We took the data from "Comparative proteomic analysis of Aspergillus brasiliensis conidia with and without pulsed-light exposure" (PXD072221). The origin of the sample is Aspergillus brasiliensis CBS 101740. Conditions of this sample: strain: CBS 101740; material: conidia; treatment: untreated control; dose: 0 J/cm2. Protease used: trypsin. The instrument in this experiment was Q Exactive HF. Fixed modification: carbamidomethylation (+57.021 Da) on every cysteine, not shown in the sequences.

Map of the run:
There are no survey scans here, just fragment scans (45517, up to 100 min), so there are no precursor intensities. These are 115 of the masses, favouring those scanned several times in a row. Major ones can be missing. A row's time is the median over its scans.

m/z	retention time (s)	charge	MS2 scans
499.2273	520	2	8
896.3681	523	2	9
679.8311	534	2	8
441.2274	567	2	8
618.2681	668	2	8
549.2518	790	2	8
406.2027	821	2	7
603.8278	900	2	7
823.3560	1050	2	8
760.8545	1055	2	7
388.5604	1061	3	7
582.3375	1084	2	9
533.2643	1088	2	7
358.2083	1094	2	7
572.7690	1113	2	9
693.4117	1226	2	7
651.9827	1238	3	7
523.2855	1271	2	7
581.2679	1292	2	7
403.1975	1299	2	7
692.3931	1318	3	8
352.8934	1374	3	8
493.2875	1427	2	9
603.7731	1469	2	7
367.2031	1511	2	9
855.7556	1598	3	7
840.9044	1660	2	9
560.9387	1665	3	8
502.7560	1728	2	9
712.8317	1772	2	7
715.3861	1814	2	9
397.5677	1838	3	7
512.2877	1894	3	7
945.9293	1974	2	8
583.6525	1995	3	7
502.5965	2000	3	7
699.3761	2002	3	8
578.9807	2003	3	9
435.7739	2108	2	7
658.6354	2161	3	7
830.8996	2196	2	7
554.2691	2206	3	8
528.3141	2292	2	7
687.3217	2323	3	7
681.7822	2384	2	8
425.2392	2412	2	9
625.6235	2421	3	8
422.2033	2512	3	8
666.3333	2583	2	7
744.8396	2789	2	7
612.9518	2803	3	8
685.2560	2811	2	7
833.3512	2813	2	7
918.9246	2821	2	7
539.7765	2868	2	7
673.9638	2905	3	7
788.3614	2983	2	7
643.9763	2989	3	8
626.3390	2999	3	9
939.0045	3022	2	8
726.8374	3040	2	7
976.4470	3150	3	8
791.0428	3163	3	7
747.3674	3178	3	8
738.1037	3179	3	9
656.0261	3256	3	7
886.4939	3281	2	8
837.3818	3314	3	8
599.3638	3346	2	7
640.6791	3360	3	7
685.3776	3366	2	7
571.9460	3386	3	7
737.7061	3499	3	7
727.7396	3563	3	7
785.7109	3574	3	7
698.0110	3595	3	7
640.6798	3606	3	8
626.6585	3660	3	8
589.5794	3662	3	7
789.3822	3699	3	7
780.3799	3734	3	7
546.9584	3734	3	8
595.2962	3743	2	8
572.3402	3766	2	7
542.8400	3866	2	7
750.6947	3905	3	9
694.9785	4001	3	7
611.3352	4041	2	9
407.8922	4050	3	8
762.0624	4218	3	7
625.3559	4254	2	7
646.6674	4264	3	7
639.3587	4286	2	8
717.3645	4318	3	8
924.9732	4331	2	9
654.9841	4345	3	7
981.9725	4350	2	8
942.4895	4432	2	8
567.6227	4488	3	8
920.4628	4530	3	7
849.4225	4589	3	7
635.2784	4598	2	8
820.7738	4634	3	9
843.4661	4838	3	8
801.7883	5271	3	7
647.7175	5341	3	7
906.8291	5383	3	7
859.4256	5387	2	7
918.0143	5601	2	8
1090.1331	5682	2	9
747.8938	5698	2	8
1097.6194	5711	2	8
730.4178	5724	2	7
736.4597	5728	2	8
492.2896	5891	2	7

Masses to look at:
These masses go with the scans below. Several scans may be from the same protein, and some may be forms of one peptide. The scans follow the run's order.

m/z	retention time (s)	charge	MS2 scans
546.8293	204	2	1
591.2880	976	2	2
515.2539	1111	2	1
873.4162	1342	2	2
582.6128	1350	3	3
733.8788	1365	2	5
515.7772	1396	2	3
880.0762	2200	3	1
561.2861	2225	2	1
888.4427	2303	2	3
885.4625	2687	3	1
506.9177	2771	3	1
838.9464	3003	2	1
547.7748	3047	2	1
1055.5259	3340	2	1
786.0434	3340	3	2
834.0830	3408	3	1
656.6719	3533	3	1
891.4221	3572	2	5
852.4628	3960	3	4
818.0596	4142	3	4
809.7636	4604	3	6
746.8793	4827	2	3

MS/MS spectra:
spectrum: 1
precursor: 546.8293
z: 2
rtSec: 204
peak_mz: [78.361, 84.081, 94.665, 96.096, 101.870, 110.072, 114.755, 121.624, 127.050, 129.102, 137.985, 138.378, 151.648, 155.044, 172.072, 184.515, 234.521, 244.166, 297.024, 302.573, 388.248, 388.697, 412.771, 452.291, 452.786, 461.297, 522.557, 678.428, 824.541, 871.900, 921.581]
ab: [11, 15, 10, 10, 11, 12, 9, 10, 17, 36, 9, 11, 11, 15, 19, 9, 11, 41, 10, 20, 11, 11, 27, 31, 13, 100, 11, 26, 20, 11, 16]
Possible peptides:
1) GNPPNKLKPK (prob. 0.90)
Protein: LTD domain-containing protein (ASPBRDRAFT_61553, A0A1L9V2F2)
Assignments: 461.30 is y8(2+), 244.17 is y2, 129.10 is y1-18, 412.77 is y7(2+), 678.43 is int PPNKLK, 824.54 is y7, 172.07 is b2, 921.58 is y8, 155.04 is b2-17, 84.08 is immonium K-17, 452.79 is y8-17(2+)

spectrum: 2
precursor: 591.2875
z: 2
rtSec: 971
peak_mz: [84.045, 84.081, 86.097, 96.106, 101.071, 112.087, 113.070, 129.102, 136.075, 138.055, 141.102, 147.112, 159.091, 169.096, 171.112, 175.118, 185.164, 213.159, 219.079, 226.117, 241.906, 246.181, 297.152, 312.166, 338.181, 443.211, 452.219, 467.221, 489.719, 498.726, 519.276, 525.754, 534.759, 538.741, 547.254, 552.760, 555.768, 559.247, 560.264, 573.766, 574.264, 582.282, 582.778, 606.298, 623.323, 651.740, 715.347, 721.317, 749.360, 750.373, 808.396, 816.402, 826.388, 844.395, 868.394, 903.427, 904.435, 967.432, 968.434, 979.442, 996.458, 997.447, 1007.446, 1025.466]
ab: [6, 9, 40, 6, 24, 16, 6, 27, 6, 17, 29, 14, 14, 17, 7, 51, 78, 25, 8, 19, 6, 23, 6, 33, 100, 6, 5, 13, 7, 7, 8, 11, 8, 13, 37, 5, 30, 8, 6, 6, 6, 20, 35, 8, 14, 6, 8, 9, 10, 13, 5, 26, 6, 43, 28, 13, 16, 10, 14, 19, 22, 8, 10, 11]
Possible peptides:
1) APQFDREYR (prob. 0.99)
Protein: LTD domain-containing protein (ASPBRDRAFT_61553, A0A1L9V2F2)
Assignments: 338.18 is y2, 175.12 is y1, 844.40 is b7, 547.25 is y8-17(2+), 582.78 is prec-17(2+), 312.17 is y4(2+), 555.77 is y8(2+), 141.10 is a2, 868.39 is y6-17, 816.40 is a7, 101.07 is immonium Q, 996.46 is y7-17, 582.28 is prec-18(2+), 226.12 is int PQ, 169.10 is b2, 112.09 is immonium R-17, 623.32 is y4, 467.22 is y3, 1007.45 is b8, 721.32 is y5-17, 715.35 is b6, 606.30 is y4-17, 559.25 is b5, 498.73 is y7-17(2+), 443.21 is y6(2+), 136.08 is immonium Y, 826.39 is b7-18, 297.15 is b3, 84.05 is immonium E-18

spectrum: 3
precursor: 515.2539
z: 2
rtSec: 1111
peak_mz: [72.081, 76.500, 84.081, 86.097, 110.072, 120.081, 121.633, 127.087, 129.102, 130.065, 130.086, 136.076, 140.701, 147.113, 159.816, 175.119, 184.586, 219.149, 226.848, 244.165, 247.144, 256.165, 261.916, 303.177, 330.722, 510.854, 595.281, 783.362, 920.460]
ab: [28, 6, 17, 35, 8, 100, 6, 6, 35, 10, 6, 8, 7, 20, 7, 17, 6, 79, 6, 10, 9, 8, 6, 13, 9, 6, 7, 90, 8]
Possible peptides:
1) FVSTYEQR (prob. 0.95)
Protein: RuvB-like helicase (ASPBRDRAFT_193598, A0A1L9UTQ0)
Assignments: 120.08 is immonium F, 783.36 is y6, 219.15 is a2, 72.08 is immonium V, 175.12 is y1, 303.18 is y2, 247.14 is b2, 136.08 is immonium Y, 595.28 is y4

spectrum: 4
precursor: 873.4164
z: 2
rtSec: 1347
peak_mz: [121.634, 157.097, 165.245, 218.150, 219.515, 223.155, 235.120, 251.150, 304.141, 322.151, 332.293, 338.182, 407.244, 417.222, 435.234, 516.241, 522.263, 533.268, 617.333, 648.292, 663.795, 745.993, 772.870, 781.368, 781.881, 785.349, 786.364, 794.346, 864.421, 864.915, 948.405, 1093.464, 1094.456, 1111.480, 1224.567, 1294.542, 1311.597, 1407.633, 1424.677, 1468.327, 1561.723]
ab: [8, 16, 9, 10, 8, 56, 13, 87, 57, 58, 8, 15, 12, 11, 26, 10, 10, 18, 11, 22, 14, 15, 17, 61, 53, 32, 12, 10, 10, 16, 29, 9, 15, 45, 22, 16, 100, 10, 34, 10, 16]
Possible peptides:
1) SPHLSLYYHDNSNAK (prob. 0.99)
Protein: LTD domain-containing protein (ASPBRDRAFT_61553, A0A1L9V2F2)
Assignments: 1311.60 is y11, 251.15 is int HL, 781.37 is y13(2+), 322.15 is b3, 304.14 is b3-18, 223.16 is int HL-28, 1111.48 is y9, 1424.68 is y12, 785.35 is y7, 948.41 is y8, 435.23 is b4, 1224.57 is y10, 648.29 is y6, 533.27 is y5, 772.87 is y13-17(2+), 1561.72 is y13, 157.10 is a2, 864.92 is prec-17(2+), 338.18 is int HLS, 1094.46 is y9-17, 235.12 is int PH, 617.33 is b6-18, 417.22 is b4-18, 864.42 is prec-18(2+), 522.26 is b5, 218.15 is y2, 1407.63 is y12-17, 516.24 is y5-17, 1093.46 is y9-18

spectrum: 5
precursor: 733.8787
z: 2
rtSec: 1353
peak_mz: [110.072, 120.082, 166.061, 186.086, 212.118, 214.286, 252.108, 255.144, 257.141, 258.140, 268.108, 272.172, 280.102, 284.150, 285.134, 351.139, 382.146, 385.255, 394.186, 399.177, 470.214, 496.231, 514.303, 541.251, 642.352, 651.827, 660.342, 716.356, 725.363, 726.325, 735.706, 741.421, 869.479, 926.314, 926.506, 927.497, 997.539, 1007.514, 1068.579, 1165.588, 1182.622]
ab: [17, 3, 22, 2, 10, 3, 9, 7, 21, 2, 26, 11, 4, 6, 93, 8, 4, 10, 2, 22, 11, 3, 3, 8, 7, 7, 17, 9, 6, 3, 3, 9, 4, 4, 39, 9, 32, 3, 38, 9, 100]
Possible peptides:
1) FHNAAGQVQELPR (prob. 0.99)
Protein: LTD domain-containing protein (ASPBRDRAFT_61553, A0A1L9V2F2)
Assignments: 1182.62 is y11, 285.13 is b2, 926.51 is y8, 1068.58 is y10, 997.54 is y9, 399.18 is b3, 257.14 is a2, 660.34 is y12(2+), 110.07 is immonium H, 470.21 is b4, 272.17 is y2, 385.26 is y3, 252.11 is int HN, 1165.59 is y11-17, 741.42 is y6, 541.25 is b5, 642.35 is y5, 255.14 is y2-17, 651.83 is y12-17(2+), 725.36 is prec-17(2+), 382.15 is b3-17, 869.48 is y7, 726.33 is b7, 514.30 is y4, 120.08 is immonium F, 186.09 is int NA

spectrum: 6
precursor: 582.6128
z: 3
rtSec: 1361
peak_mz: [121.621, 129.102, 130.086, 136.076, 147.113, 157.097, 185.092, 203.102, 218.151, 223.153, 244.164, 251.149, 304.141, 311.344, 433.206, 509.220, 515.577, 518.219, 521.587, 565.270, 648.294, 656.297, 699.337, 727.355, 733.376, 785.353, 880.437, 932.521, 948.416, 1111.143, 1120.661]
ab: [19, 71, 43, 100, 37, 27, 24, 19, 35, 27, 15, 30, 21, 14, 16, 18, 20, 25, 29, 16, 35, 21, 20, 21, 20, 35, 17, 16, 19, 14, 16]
Same neutral mass as scan 4, in a different charge state and at about the same time. Shared peaks include that scan's y2, y6, y7 and y8.
Possible peptides:
1) SPHLSLYYHDNSNAK (prob. 0.99)
Protein: LTD domain-containing protein (ASPBRDRAFT_61553, A0A1L9V2F2)
Assignments: 136.08 is immonium Y, 129.10 is y1-18, 130.09 is y1-17, 147.11 is y1, 218.15 is y2, 648.29 is y6, 785.35 is y7, 251.15 is int HL, 157.10 is a2, 223.15 is int HL-28, 185.09 is b2, 656.30 is y11(2+), 304.14 is b3-18, 948.42 is y8

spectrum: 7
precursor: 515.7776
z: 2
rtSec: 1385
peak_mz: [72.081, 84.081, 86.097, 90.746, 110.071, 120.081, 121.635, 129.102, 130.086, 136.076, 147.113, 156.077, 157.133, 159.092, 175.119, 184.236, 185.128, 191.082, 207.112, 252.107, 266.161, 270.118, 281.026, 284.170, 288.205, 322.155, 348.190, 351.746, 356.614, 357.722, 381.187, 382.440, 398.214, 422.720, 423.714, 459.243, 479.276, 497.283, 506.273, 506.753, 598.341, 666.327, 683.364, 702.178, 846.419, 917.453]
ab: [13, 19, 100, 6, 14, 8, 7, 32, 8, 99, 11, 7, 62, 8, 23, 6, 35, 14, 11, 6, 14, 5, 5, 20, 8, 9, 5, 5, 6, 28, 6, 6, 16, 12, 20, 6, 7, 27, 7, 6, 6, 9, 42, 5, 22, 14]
Possible peptides:
1) LAYWVNHK (prob. 0.99)
Protein: LTD domain-containing protein (ASPBRDRAFT_61553, A0A1L9V2F2)
Assignments: 86.10 is immonium L/I, 136.08 is immonium Y, 157.13 is a2, 683.36 is y5, 185.13 is b2, 129.10 is y1-18, 497.28 is y4, 846.42 is y6, 284.17 is y2, 423.71 is y6(2+), 84.08 is immonium K-17, 398.21 is y3, 917.45 is y7, 110.07 is immonium H, 266.16 is y2-18, 72.08 is immonium V, 147.11 is y1, 666.33 is y5-17, 130.09 is y1-17, 159.09 is immonium W, 381.19 is y3-17, 252.11 is int NH, 348.19 is b3

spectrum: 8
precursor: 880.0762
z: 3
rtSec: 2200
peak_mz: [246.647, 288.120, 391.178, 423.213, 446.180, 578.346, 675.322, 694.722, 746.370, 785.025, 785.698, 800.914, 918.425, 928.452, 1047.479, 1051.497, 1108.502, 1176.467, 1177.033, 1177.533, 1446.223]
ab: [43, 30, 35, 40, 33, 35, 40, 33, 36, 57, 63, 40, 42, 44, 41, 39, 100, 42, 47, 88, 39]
Possible peptides:
1) VWHDEASRAPEAIEEGDESQGLGR (prob. 0.90)
Protein: Bactericidal permeability-increasing protein (ASPBRDRAFT_136066, A0A1L9U708)
Assignments: 1108.50 is y21(2+), 1177.53 is y22(2+) 13C, 785.03 is y22(3+), 1177.03 is y22(2+), 918.43 is y9, 1047.48 is y10, 423.21 is b3, 746.37 is y7, 288.12 is int EAS

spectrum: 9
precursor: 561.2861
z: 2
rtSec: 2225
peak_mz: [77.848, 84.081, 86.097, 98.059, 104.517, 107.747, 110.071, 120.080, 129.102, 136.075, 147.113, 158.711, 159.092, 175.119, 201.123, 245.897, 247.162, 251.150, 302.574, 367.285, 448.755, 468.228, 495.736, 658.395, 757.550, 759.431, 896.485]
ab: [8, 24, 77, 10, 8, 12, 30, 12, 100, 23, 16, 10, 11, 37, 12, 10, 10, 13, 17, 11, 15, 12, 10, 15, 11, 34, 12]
Possible peptides: not identified

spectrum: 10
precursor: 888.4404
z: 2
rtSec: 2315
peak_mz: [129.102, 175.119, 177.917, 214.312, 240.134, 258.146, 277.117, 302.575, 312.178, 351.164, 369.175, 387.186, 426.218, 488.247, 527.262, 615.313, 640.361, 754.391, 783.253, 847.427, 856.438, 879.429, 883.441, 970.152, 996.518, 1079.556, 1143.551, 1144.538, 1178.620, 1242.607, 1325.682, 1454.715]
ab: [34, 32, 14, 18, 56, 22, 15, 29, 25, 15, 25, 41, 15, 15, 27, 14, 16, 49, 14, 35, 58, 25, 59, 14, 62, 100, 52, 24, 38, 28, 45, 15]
Possible peptides:
1) EKEFVM[+15.9949]LENLTNHR (prob. 0.99)
Protein: LTD domain-containing protein (ASPBRDRAFT_61553, A0A1L9V2F2)
Assignments: 1079.56 is y9-64, 996.52 is y8, 883.44 is y7, 856.44 is prec-64(2+), 240.13 is b2-18, 1143.55 is y9, 754.39 is y6, 387.19 is b3, 1178.62 is y10-64, 175.12 is y1, 1242.61 is y10, 527.26 is y4, 369.18 is b3-18, 312.18 is y2, 879.43 is prec-18(2+), 258.15 is b2, 640.36 is y5, 426.22 is y3, 277.12 is int EF, 615.31 is b5-18

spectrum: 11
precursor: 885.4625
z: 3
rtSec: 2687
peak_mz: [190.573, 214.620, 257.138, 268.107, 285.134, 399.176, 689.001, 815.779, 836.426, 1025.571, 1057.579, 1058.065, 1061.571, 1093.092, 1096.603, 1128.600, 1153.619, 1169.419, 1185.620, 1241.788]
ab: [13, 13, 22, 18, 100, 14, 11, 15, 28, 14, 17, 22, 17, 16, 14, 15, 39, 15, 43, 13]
Possible peptides:
1) FHNAAGQVQELPRDAVLDSLAM[+15.9949]KK (prob. 0.60)
2) something else (prob. 0.40)
Protein: LTD domain-containing protein (ASPBRDRAFT_61553, A0A1L9V2F2), if the peptide is right
Assignments: 285.13 is b2, 1185.62 is y22(2+), 1153.62 is y22-64(2+), 257.14 is a2, 1093.09 is y20(2+), 1128.60 is y21(2+), 399.18 is b3, 1096.60 is y21-64(2+)

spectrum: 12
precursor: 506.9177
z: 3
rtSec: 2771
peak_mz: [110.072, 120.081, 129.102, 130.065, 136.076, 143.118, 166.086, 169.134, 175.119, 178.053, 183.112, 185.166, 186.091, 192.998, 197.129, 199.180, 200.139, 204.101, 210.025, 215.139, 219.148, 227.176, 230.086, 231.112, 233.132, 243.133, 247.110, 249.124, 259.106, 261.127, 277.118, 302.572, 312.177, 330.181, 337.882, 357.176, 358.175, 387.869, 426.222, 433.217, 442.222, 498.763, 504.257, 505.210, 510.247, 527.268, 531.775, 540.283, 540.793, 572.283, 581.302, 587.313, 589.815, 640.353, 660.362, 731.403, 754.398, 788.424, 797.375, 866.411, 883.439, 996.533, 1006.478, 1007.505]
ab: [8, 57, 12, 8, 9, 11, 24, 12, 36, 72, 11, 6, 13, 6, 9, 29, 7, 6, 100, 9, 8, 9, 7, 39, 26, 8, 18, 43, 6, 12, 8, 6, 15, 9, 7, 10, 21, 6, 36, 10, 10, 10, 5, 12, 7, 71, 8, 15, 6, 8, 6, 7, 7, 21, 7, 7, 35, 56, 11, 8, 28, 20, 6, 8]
Against scan 10, the neutral mass is about 257.13 Da lighter. The peaks in common include scan 10's y1, y2, y3, y4, y5, y6, y7 and y8.
Possible peptides:
1) EFVM[+15.9949]LENLTNHR (prob. 0.99)
Protein: LTD domain-containing protein (ASPBRDRAFT_61553, A0A1L9V2F2)
Assignments: 527.27 is y4, 120.08 is immonium F, 249.12 is a2, 175.12 is y1, 426.22 is y3, 754.40 is y6, 883.44 is y7, 233.13 is int M[+15.9949]L-28, 358.18 is b3-18, 640.35 is y5, 996.53 is y8, 247.11 is int VM[+15.9949], 540.28 is y9-64(2+), 312.18 is y2, 261.13 is int M[+15.9949]L, 505.21 is b4-18, 442.22 is y7(2+), 433.22 is y7-18(2+), 357.18 is int LEN, 498.76 is y8(2+), 215.14 is int LT, 197.13 is int LT-18, 866.41 is y7-17, 572.28 is y9(2+), 277.12 is b2, 110.07 is immonium H, 243.13 is int LE, 510.25 is y4-17, 259.11 is b2-18

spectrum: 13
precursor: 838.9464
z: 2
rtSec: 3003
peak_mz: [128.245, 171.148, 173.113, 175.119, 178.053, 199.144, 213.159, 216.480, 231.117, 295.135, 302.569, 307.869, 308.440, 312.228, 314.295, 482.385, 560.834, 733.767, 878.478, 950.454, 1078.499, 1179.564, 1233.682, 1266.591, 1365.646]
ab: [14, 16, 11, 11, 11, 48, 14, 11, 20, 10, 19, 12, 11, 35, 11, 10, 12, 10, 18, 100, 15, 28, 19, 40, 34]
Possible peptides:
1) VVIVSTQPYSADEIR (prob. 0.99)
Protein: RuvB-like helicase (ASPBRDRAFT_193598, A0A1L9UTQ0)
Assignments: 950.45 is y8, 199.14 is b2, 1266.59 is y11, 312.23 is b3, 1365.65 is y12, 1179.56 is y10, 171.15 is a2, 1078.50 is y9, 213.16 is int VI, 175.12 is y1

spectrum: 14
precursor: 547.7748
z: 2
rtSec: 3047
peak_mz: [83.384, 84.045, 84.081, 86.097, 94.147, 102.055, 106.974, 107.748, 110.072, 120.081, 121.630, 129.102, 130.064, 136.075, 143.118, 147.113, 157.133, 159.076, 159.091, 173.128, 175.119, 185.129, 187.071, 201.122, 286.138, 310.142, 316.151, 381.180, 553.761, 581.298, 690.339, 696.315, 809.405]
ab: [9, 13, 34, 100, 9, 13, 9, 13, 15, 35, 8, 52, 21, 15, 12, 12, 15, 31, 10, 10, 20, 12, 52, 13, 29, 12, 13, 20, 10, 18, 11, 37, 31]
Possible peptides:
1) DAVLDSLAM[+31.9898]K (prob. 0.90)
Protein: LTD domain-containing protein (ASPBRDRAFT_61553, A0A1L9V2F2)
Assignments: 86.10 is immonium L/I, 187.07 is b2, 129.10 is y1-18, 696.32 is y6, 84.08 is immonium K-17, 159.08 is a2, 809.41 is y7, 286.14 is b3, 381.18 is y3, 581.30 is y5, 157.13 is int LA-28, 316.15 is int LDS, 201.12 is int SL, 147.11 is y1, 185.13 is int LA, 310.14 is y2, 173.13 is int SL-28

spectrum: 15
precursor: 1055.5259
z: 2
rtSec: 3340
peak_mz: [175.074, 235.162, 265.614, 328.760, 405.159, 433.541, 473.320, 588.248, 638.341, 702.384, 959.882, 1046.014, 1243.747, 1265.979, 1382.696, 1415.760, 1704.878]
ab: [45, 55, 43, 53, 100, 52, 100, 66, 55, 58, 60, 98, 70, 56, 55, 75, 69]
Possible peptides:
1) CPFSSN[+0.9840]GDTITLLNDKGLR picked at isotope +1 (prob. 0.80)
2) CPFSSNGDTITLLNDKGLR picked at isotope +2 (prob. 0.10)
Protein: LTD domain-containing protein (ASPBRDRAFT_61553, A0A1L9V2F2)
Assignments (top candidate): 473.32 is y4, 405.16 is b3, 1046.01 is prec-18(2+), 1415.76 is y13, 1243.75 is y11, 1704.88 is y16, 702.38 is y6

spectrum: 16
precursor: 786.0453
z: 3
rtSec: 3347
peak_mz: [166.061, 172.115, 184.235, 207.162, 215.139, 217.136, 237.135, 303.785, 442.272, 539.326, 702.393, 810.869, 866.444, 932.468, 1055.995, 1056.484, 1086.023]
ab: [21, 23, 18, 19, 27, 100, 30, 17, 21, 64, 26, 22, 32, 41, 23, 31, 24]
Possible peptides: unidentified

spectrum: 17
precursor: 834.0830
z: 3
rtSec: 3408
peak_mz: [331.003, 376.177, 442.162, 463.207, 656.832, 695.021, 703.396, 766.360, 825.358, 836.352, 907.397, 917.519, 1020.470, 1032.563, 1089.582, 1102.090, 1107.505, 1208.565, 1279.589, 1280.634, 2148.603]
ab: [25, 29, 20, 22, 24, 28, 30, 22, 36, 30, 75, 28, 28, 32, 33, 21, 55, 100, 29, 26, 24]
Possible peptides:
1) KFDVTKCPFSSNGDTITLLNDK (prob. 0.60)
2) something else (prob. 0.40)
Protein: LTD domain-containing protein (ASPBRDRAFT_61553, A0A1L9V2F2), if the peptide is right
Assignments: 1089.58 is y10, 1032.56 is y9, 703.40 is y6, 1279.59 is b11-18, 376.18 is y3, 917.52 is y8

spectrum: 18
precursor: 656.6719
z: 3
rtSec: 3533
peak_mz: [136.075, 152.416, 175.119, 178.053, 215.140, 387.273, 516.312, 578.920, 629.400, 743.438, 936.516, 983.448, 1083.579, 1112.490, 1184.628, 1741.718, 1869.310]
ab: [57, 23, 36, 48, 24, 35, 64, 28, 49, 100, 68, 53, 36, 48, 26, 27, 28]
Possible peptides:
1) SSLSHQDLDELNIEIVR (prob. 0.90)
Protein: V-type proton ATPase subunit (ASPBRDRAFT_203601, A0A1L9UW14)
Assignments: 743.44 is y6, 516.31 is y4, 983.45 is b9, 629.40 is y5, 1112.49 is b10, 175.12 is y1, 1083.58 is y9-17, 387.27 is y3

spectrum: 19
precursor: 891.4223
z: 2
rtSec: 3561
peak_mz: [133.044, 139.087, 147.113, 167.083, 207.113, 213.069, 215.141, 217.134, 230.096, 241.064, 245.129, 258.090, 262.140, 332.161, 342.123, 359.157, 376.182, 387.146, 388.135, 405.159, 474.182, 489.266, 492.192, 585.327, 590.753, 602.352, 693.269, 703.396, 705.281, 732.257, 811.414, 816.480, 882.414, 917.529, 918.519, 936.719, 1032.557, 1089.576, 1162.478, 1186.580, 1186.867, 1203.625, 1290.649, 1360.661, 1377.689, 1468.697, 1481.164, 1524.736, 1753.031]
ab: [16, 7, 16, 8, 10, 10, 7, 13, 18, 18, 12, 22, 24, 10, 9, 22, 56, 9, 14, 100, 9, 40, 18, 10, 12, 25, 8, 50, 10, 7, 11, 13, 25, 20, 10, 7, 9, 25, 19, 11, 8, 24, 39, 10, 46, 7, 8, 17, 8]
Possible peptides:
1) CPFSSNGDTITLLNDK (prob. 0.99)
Protein: LTD domain-containing protein (ASPBRDRAFT_61553, A0A1L9V2F2)
Assignments: 405.16 is b3, 376.18 is y3, 703.40 is y6, 1377.69 is y13, 489.27 is y4, 1290.65 is y12, 602.35 is y5, 1089.58 is y10, 882.41 is prec-18(2+), 262.14 is y2, 1203.63 is y11, 258.09 is b2, 359.16 is y3-17, 917.53 is y8, 1162.48 is b11-18, 230.10 is a2, 492.19 is b4, 1524.74 is y14, 147.11 is y1, 133.04 is a1, 816.48 is y7, 217.13 is int PF-28, 245.13 is int PF, 811.41 is y15(2+), 1186.58 is y11-17, 585.33 is y5-17, 1360.66 is y13-17, 332.16 is int PFS, 474.18 is b4-18, 1032.56 is y9, 387.15 is b3-18, 693.27 is b6, 215.14 is int TI

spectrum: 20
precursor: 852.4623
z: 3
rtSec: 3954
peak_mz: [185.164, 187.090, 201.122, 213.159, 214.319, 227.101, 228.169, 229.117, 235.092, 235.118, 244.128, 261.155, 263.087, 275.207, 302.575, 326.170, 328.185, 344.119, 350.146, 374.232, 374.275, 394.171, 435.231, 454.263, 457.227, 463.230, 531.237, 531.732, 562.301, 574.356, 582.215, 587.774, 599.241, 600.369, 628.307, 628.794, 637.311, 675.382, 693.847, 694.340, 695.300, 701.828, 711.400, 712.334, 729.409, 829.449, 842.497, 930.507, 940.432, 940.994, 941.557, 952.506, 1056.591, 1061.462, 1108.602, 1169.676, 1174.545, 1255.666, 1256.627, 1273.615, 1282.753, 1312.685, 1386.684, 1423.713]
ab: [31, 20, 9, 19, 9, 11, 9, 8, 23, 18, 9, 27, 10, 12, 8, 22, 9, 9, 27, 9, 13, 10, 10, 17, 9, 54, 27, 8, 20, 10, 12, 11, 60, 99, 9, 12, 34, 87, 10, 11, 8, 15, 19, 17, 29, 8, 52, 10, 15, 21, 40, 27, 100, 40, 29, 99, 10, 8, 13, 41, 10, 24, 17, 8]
Possible peptides:
1) VLPHDIPGTNNDIIDVLEPEVKK (prob. 0.99)
Protein: LTD domain-containing protein (ASPBRDRAFT_61553, A0A1L9V2F2)
Assignments: 1056.59 is y9, 1169.68 is y10, 600.37 is y5, 675.38 is b6, 599.24 is int PGTNND, 463.23 is int LPHD, 842.50 is y7, 1273.62 is b12, 941.56 is y8, 637.31 is b12(2+), 185.16 is a2, 729.41 is y6, 350.15 is int PHD, 326.17 is int DIP, 940.99 is y17(2+), 562.30 is b5, 213.16 is b2, 711.40 is y6-18, 235.12 is int PH, 454.26 is int PEVK, 1386.68 is b13, 374.28 is y3, 275.21 is y2, 628.79 is b12-17(2+), 227.10 is int EP, 930.51 is b9, 693.85 is b13(2+), 1282.75 is y11, 344.12 is int NND, 228.17 is int VK, 628.31 is b12-18(2+), 201.12 is int DI-28, 457.23 is int DIID, 328.19 is int IDV, 229.12 is int DI, 829.45 is b8

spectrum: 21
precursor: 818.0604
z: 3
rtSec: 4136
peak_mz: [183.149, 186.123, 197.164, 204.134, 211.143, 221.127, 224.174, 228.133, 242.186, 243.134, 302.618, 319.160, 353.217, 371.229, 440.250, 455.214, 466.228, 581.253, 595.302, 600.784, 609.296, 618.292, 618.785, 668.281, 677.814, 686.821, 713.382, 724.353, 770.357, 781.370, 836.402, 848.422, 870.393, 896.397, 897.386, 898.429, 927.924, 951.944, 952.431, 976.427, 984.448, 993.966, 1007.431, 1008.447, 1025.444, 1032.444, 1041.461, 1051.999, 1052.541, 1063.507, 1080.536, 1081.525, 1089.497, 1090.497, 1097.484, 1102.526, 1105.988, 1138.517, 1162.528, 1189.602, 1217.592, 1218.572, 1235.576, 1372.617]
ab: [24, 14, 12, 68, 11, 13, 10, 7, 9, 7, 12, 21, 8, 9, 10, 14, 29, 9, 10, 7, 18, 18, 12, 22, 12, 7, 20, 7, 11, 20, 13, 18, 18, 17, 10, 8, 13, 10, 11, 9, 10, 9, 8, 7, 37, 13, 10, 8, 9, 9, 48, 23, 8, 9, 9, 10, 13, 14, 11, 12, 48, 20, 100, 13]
Possible peptides:
1) KLENLDYGFHPIEDLSDFDGK (prob. 0.99)
Protein: LTD domain-containing protein (ASPBRDRAFT_61553, A0A1L9V2F2)
Assignments: 1235.58 is y11, 204.13 is y2, 1217.59 is b10, 1080.54 is b9, 1025.44 is y9, 466.23 is y4, 183.15 is int PI-28, 668.28 is y6, 319.16 is y3, 713.38 is b6, 781.37 is y7, 609.30 is b10(2+), 870.39 is y15(2+), 618.29 is y11(2+), 896.40 is y8, 455.21 is int PIED, 1138.52 is y10, 186.12 is y2-18, 927.92 is y16(2+), 1372.62 is y12, 836.40 is b14(2+), 1105.99 is y19(2+), 677.81 is y12-18(2+), 1189.60 is a10, 211.14 is int PI, 1162.53 is y20(2+), 1041.46 is y18(2+), 984.45 is y17(2+), 224.17 is b2-18, 371.23 is b3, 1052.54 is a9, 581.25 is y5, 1097.48 is y19-17(2+), 1063.51 is b9-17, 993.97 is b17(2+), 242.19 is b2, 353.22 is b3-18, 1007.43 is y9-18, 686.82 is y12(2+), 243.13 is int LE, 600.78 is b10-17(2+), 228.13 is int NL

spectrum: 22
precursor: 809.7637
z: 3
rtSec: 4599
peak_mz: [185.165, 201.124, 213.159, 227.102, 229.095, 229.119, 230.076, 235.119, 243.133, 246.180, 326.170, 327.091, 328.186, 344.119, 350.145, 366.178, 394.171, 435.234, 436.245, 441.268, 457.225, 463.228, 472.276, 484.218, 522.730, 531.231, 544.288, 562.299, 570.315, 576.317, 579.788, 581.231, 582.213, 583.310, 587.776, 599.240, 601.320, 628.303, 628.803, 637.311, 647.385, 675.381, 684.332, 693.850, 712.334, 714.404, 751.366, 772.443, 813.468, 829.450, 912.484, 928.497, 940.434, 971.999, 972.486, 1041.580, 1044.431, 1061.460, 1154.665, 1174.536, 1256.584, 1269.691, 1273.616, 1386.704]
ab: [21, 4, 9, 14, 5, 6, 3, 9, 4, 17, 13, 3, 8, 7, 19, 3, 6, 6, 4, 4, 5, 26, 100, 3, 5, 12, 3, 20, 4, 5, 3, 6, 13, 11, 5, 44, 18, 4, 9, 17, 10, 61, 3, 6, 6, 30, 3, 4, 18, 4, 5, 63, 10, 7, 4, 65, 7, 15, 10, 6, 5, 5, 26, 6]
Compared with scan 20, this peptide measures about 128.10 Da lighter. The peaks in common include scan 20's b2, b5, b6, b8, b12, b12(2+), b13 and b13(2+). Moved by the same mass: scan 20's y3 to 246.18 (y2 here), y5 to 472.28 (y4 here), y6 to 601.32 (y5 here), y7 to 714.40 (y6 here), y8 to 813.47 (y7 here).
Possible peptides:
1) VLPHDIPGTNNDIIDVLEPEVK (prob. 0.99)
Protein: LTD domain-containing protein (ASPBRDRAFT_61553, A0A1L9V2F2)
Assignments: 472.28 is y4, 1041.58 is y9, 928.50 is y8, 675.38 is b6, 599.24 is int PGTNND, 714.40 is y6, 1273.62 is b12, 463.23 is int LPHD, 185.17 is a2, 562.30 is b5, 350.15 is int PHD, 813.47 is y7, 601.32 is y5, 246.18 is y2, 637.31 is b12(2+), 227.10 is int EP, 326.17 is int DIP, 583.31 is y5-18, 647.39 is a6, 1154.67 is y10, 213.16 is b2, 628.80 is b12-17(2+), 235.12 is int PH, 328.19 is int IDV, 344.12 is int NND, 229.12 is int DI, 693.85 is b13(2+), 1386.70 is b13, 457.23 is int DIID, 912.48 is b9-18, 1269.69 is y11, 1256.58 is b12-17, 229.10 is int NN, 829.45 is b8, 628.30 is b12-18(2+), 243.13 is int LE, 201.12 is int DI-28, 772.44 is b7, 441.27 is int IIDV, 366.18 is int HDI, 230.08 is int ND, 484.22 is int PGTNN, 544.29 is b5-18

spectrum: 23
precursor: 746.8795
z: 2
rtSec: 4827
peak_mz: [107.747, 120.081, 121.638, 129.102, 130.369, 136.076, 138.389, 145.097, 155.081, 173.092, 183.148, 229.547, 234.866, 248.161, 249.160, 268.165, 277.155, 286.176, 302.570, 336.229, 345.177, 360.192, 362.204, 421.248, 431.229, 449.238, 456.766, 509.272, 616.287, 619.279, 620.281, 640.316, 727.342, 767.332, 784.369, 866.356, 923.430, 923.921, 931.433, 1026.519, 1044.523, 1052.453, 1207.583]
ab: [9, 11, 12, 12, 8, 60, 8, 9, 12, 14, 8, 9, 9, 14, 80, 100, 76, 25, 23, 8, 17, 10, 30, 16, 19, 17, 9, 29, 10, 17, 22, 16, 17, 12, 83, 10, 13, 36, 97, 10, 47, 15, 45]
Possible peptides:
1) ATIYLFGSMFNTK (prob. 0.99)
Protein: LTD domain-containing protein (ASPBRDRAFT_61553, A0A1L9V2F2)
Assignments: 268.17 is b3-18, 931.43 is y8, 784.37 is y7, 249.16 is int IY-28, 277.16 is int IY, 136.08 is immonium Y, 1044.52 is y9, 1207.58 is y10, 362.20 is y3, 509.27 is y4, 286.18 is b3, 431.23 is b4-18, 345.18 is y3-17, 727.34 is y6, 449.24 is b4, 421.25 is a4, 640.32 is y5, 248.16 is y2, 173.09 is b2, 129.10 is y1-18, 767.33 is y7-17, 155.08 is b2-18, 120.08 is immonium F, 1026.52 is y9-18, 145.10 is a2

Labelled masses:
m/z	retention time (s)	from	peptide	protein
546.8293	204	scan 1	GNPPNKLKPK	LTD domain-containing protein (A0A1L9V2F2)
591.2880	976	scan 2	APQFDREYR	LTD domain-containing protein (A0A1L9V2F2)
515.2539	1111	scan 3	FVSTYEQR	RuvB-like helicase (A0A1L9UTQ0)
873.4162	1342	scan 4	SPHLSLYYHDNSNAK	LTD domain-containing protein (A0A1L9V2F2)
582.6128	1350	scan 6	SPHLSLYYHDNSNAK	LTD domain-containing protein (A0A1L9V2F2)
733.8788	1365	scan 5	FHNAAGQVQELPR	LTD domain-containing protein (A0A1L9V2F2)
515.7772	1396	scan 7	LAYWVNHK	LTD domain-containing protein (A0A1L9V2F2)
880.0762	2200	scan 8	VWHDEASRAPEAIEEGDESQGLGR	Bactericidal permeability-increasing protein (A0A1L9U708)
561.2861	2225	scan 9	unknown	-
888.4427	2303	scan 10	EKEFVM[+15.9949]LENLTNHR	LTD domain-containing protein (A0A1L9V2F2)
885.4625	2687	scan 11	FHNAAGQVQELPRDAVLDSLAM[+15.9949]KK (uncertain)	LTD domain-containing protein (A0A1L9V2F2), if the peptide is right
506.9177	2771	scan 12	EFVM[+15.9949]LENLTNHR	LTD domain-containing protein (A0A1L9V2F2)
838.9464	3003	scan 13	VVIVSTQPYSADEIR	RuvB-like helicase (A0A1L9UTQ0)
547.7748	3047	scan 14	DAVLDSLAM[+31.9898]K	LTD domain-containing protein (A0A1L9V2F2)
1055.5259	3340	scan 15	CPFSSN[+0.9840]GDTITLLNDKGLR picked at isotope +1 (uncertain)	LTD domain-containing protein (A0A1L9V2F2)
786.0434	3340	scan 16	unknown	-
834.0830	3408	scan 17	KFDVTKCPFSSNGDTITLLNDK (uncertain)	LTD domain-containing protein (A0A1L9V2F2), if the peptide is right
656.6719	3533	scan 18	SSLSHQDLDELNIEIVR	V-type proton ATPase subunit (A0A1L9UW14)
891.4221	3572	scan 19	CPFSSNGDTITLLNDK	LTD domain-containing protein (A0A1L9V2F2)
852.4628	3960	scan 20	VLPHDIPGTNNDIIDVLEPEVKK	LTD domain-containing protein (A0A1L9V2F2)
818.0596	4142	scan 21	KLENLDYGFHPIEDLSDFDGK	LTD domain-containing protein (A0A1L9V2F2)
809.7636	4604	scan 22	VLPHDIPGTNNDIIDVLEPEVK	LTD domain-containing protein (A0A1L9V2F2)
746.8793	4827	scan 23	ATIYLFGSMFNTK	LTD domain-containing protein (A0A1L9V2F2)

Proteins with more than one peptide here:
- Scans 1, 2, 4, 5, 6, 7, 10, 12, 14, 15, 19, 20, 21, 22 and 23: 14 peptides of LTD domain-containing protein (ASPBRDRAFT_61553, A0A1L9V2F2). These scans cover residues 27-50, 55-64, 85-92, 101-121, 138-160, 166-178, 272-285, 293-315 and 322-340 of its 362 residues. Scans 11 and 17 may belong here too.
- Scans 3 and 13: 2 peptides of RuvB-like helicase (ASPBRDRAFT_193598, A0A1L9UTQ0). These scans cover residues 352-366 and 440-447 of its 469 residues.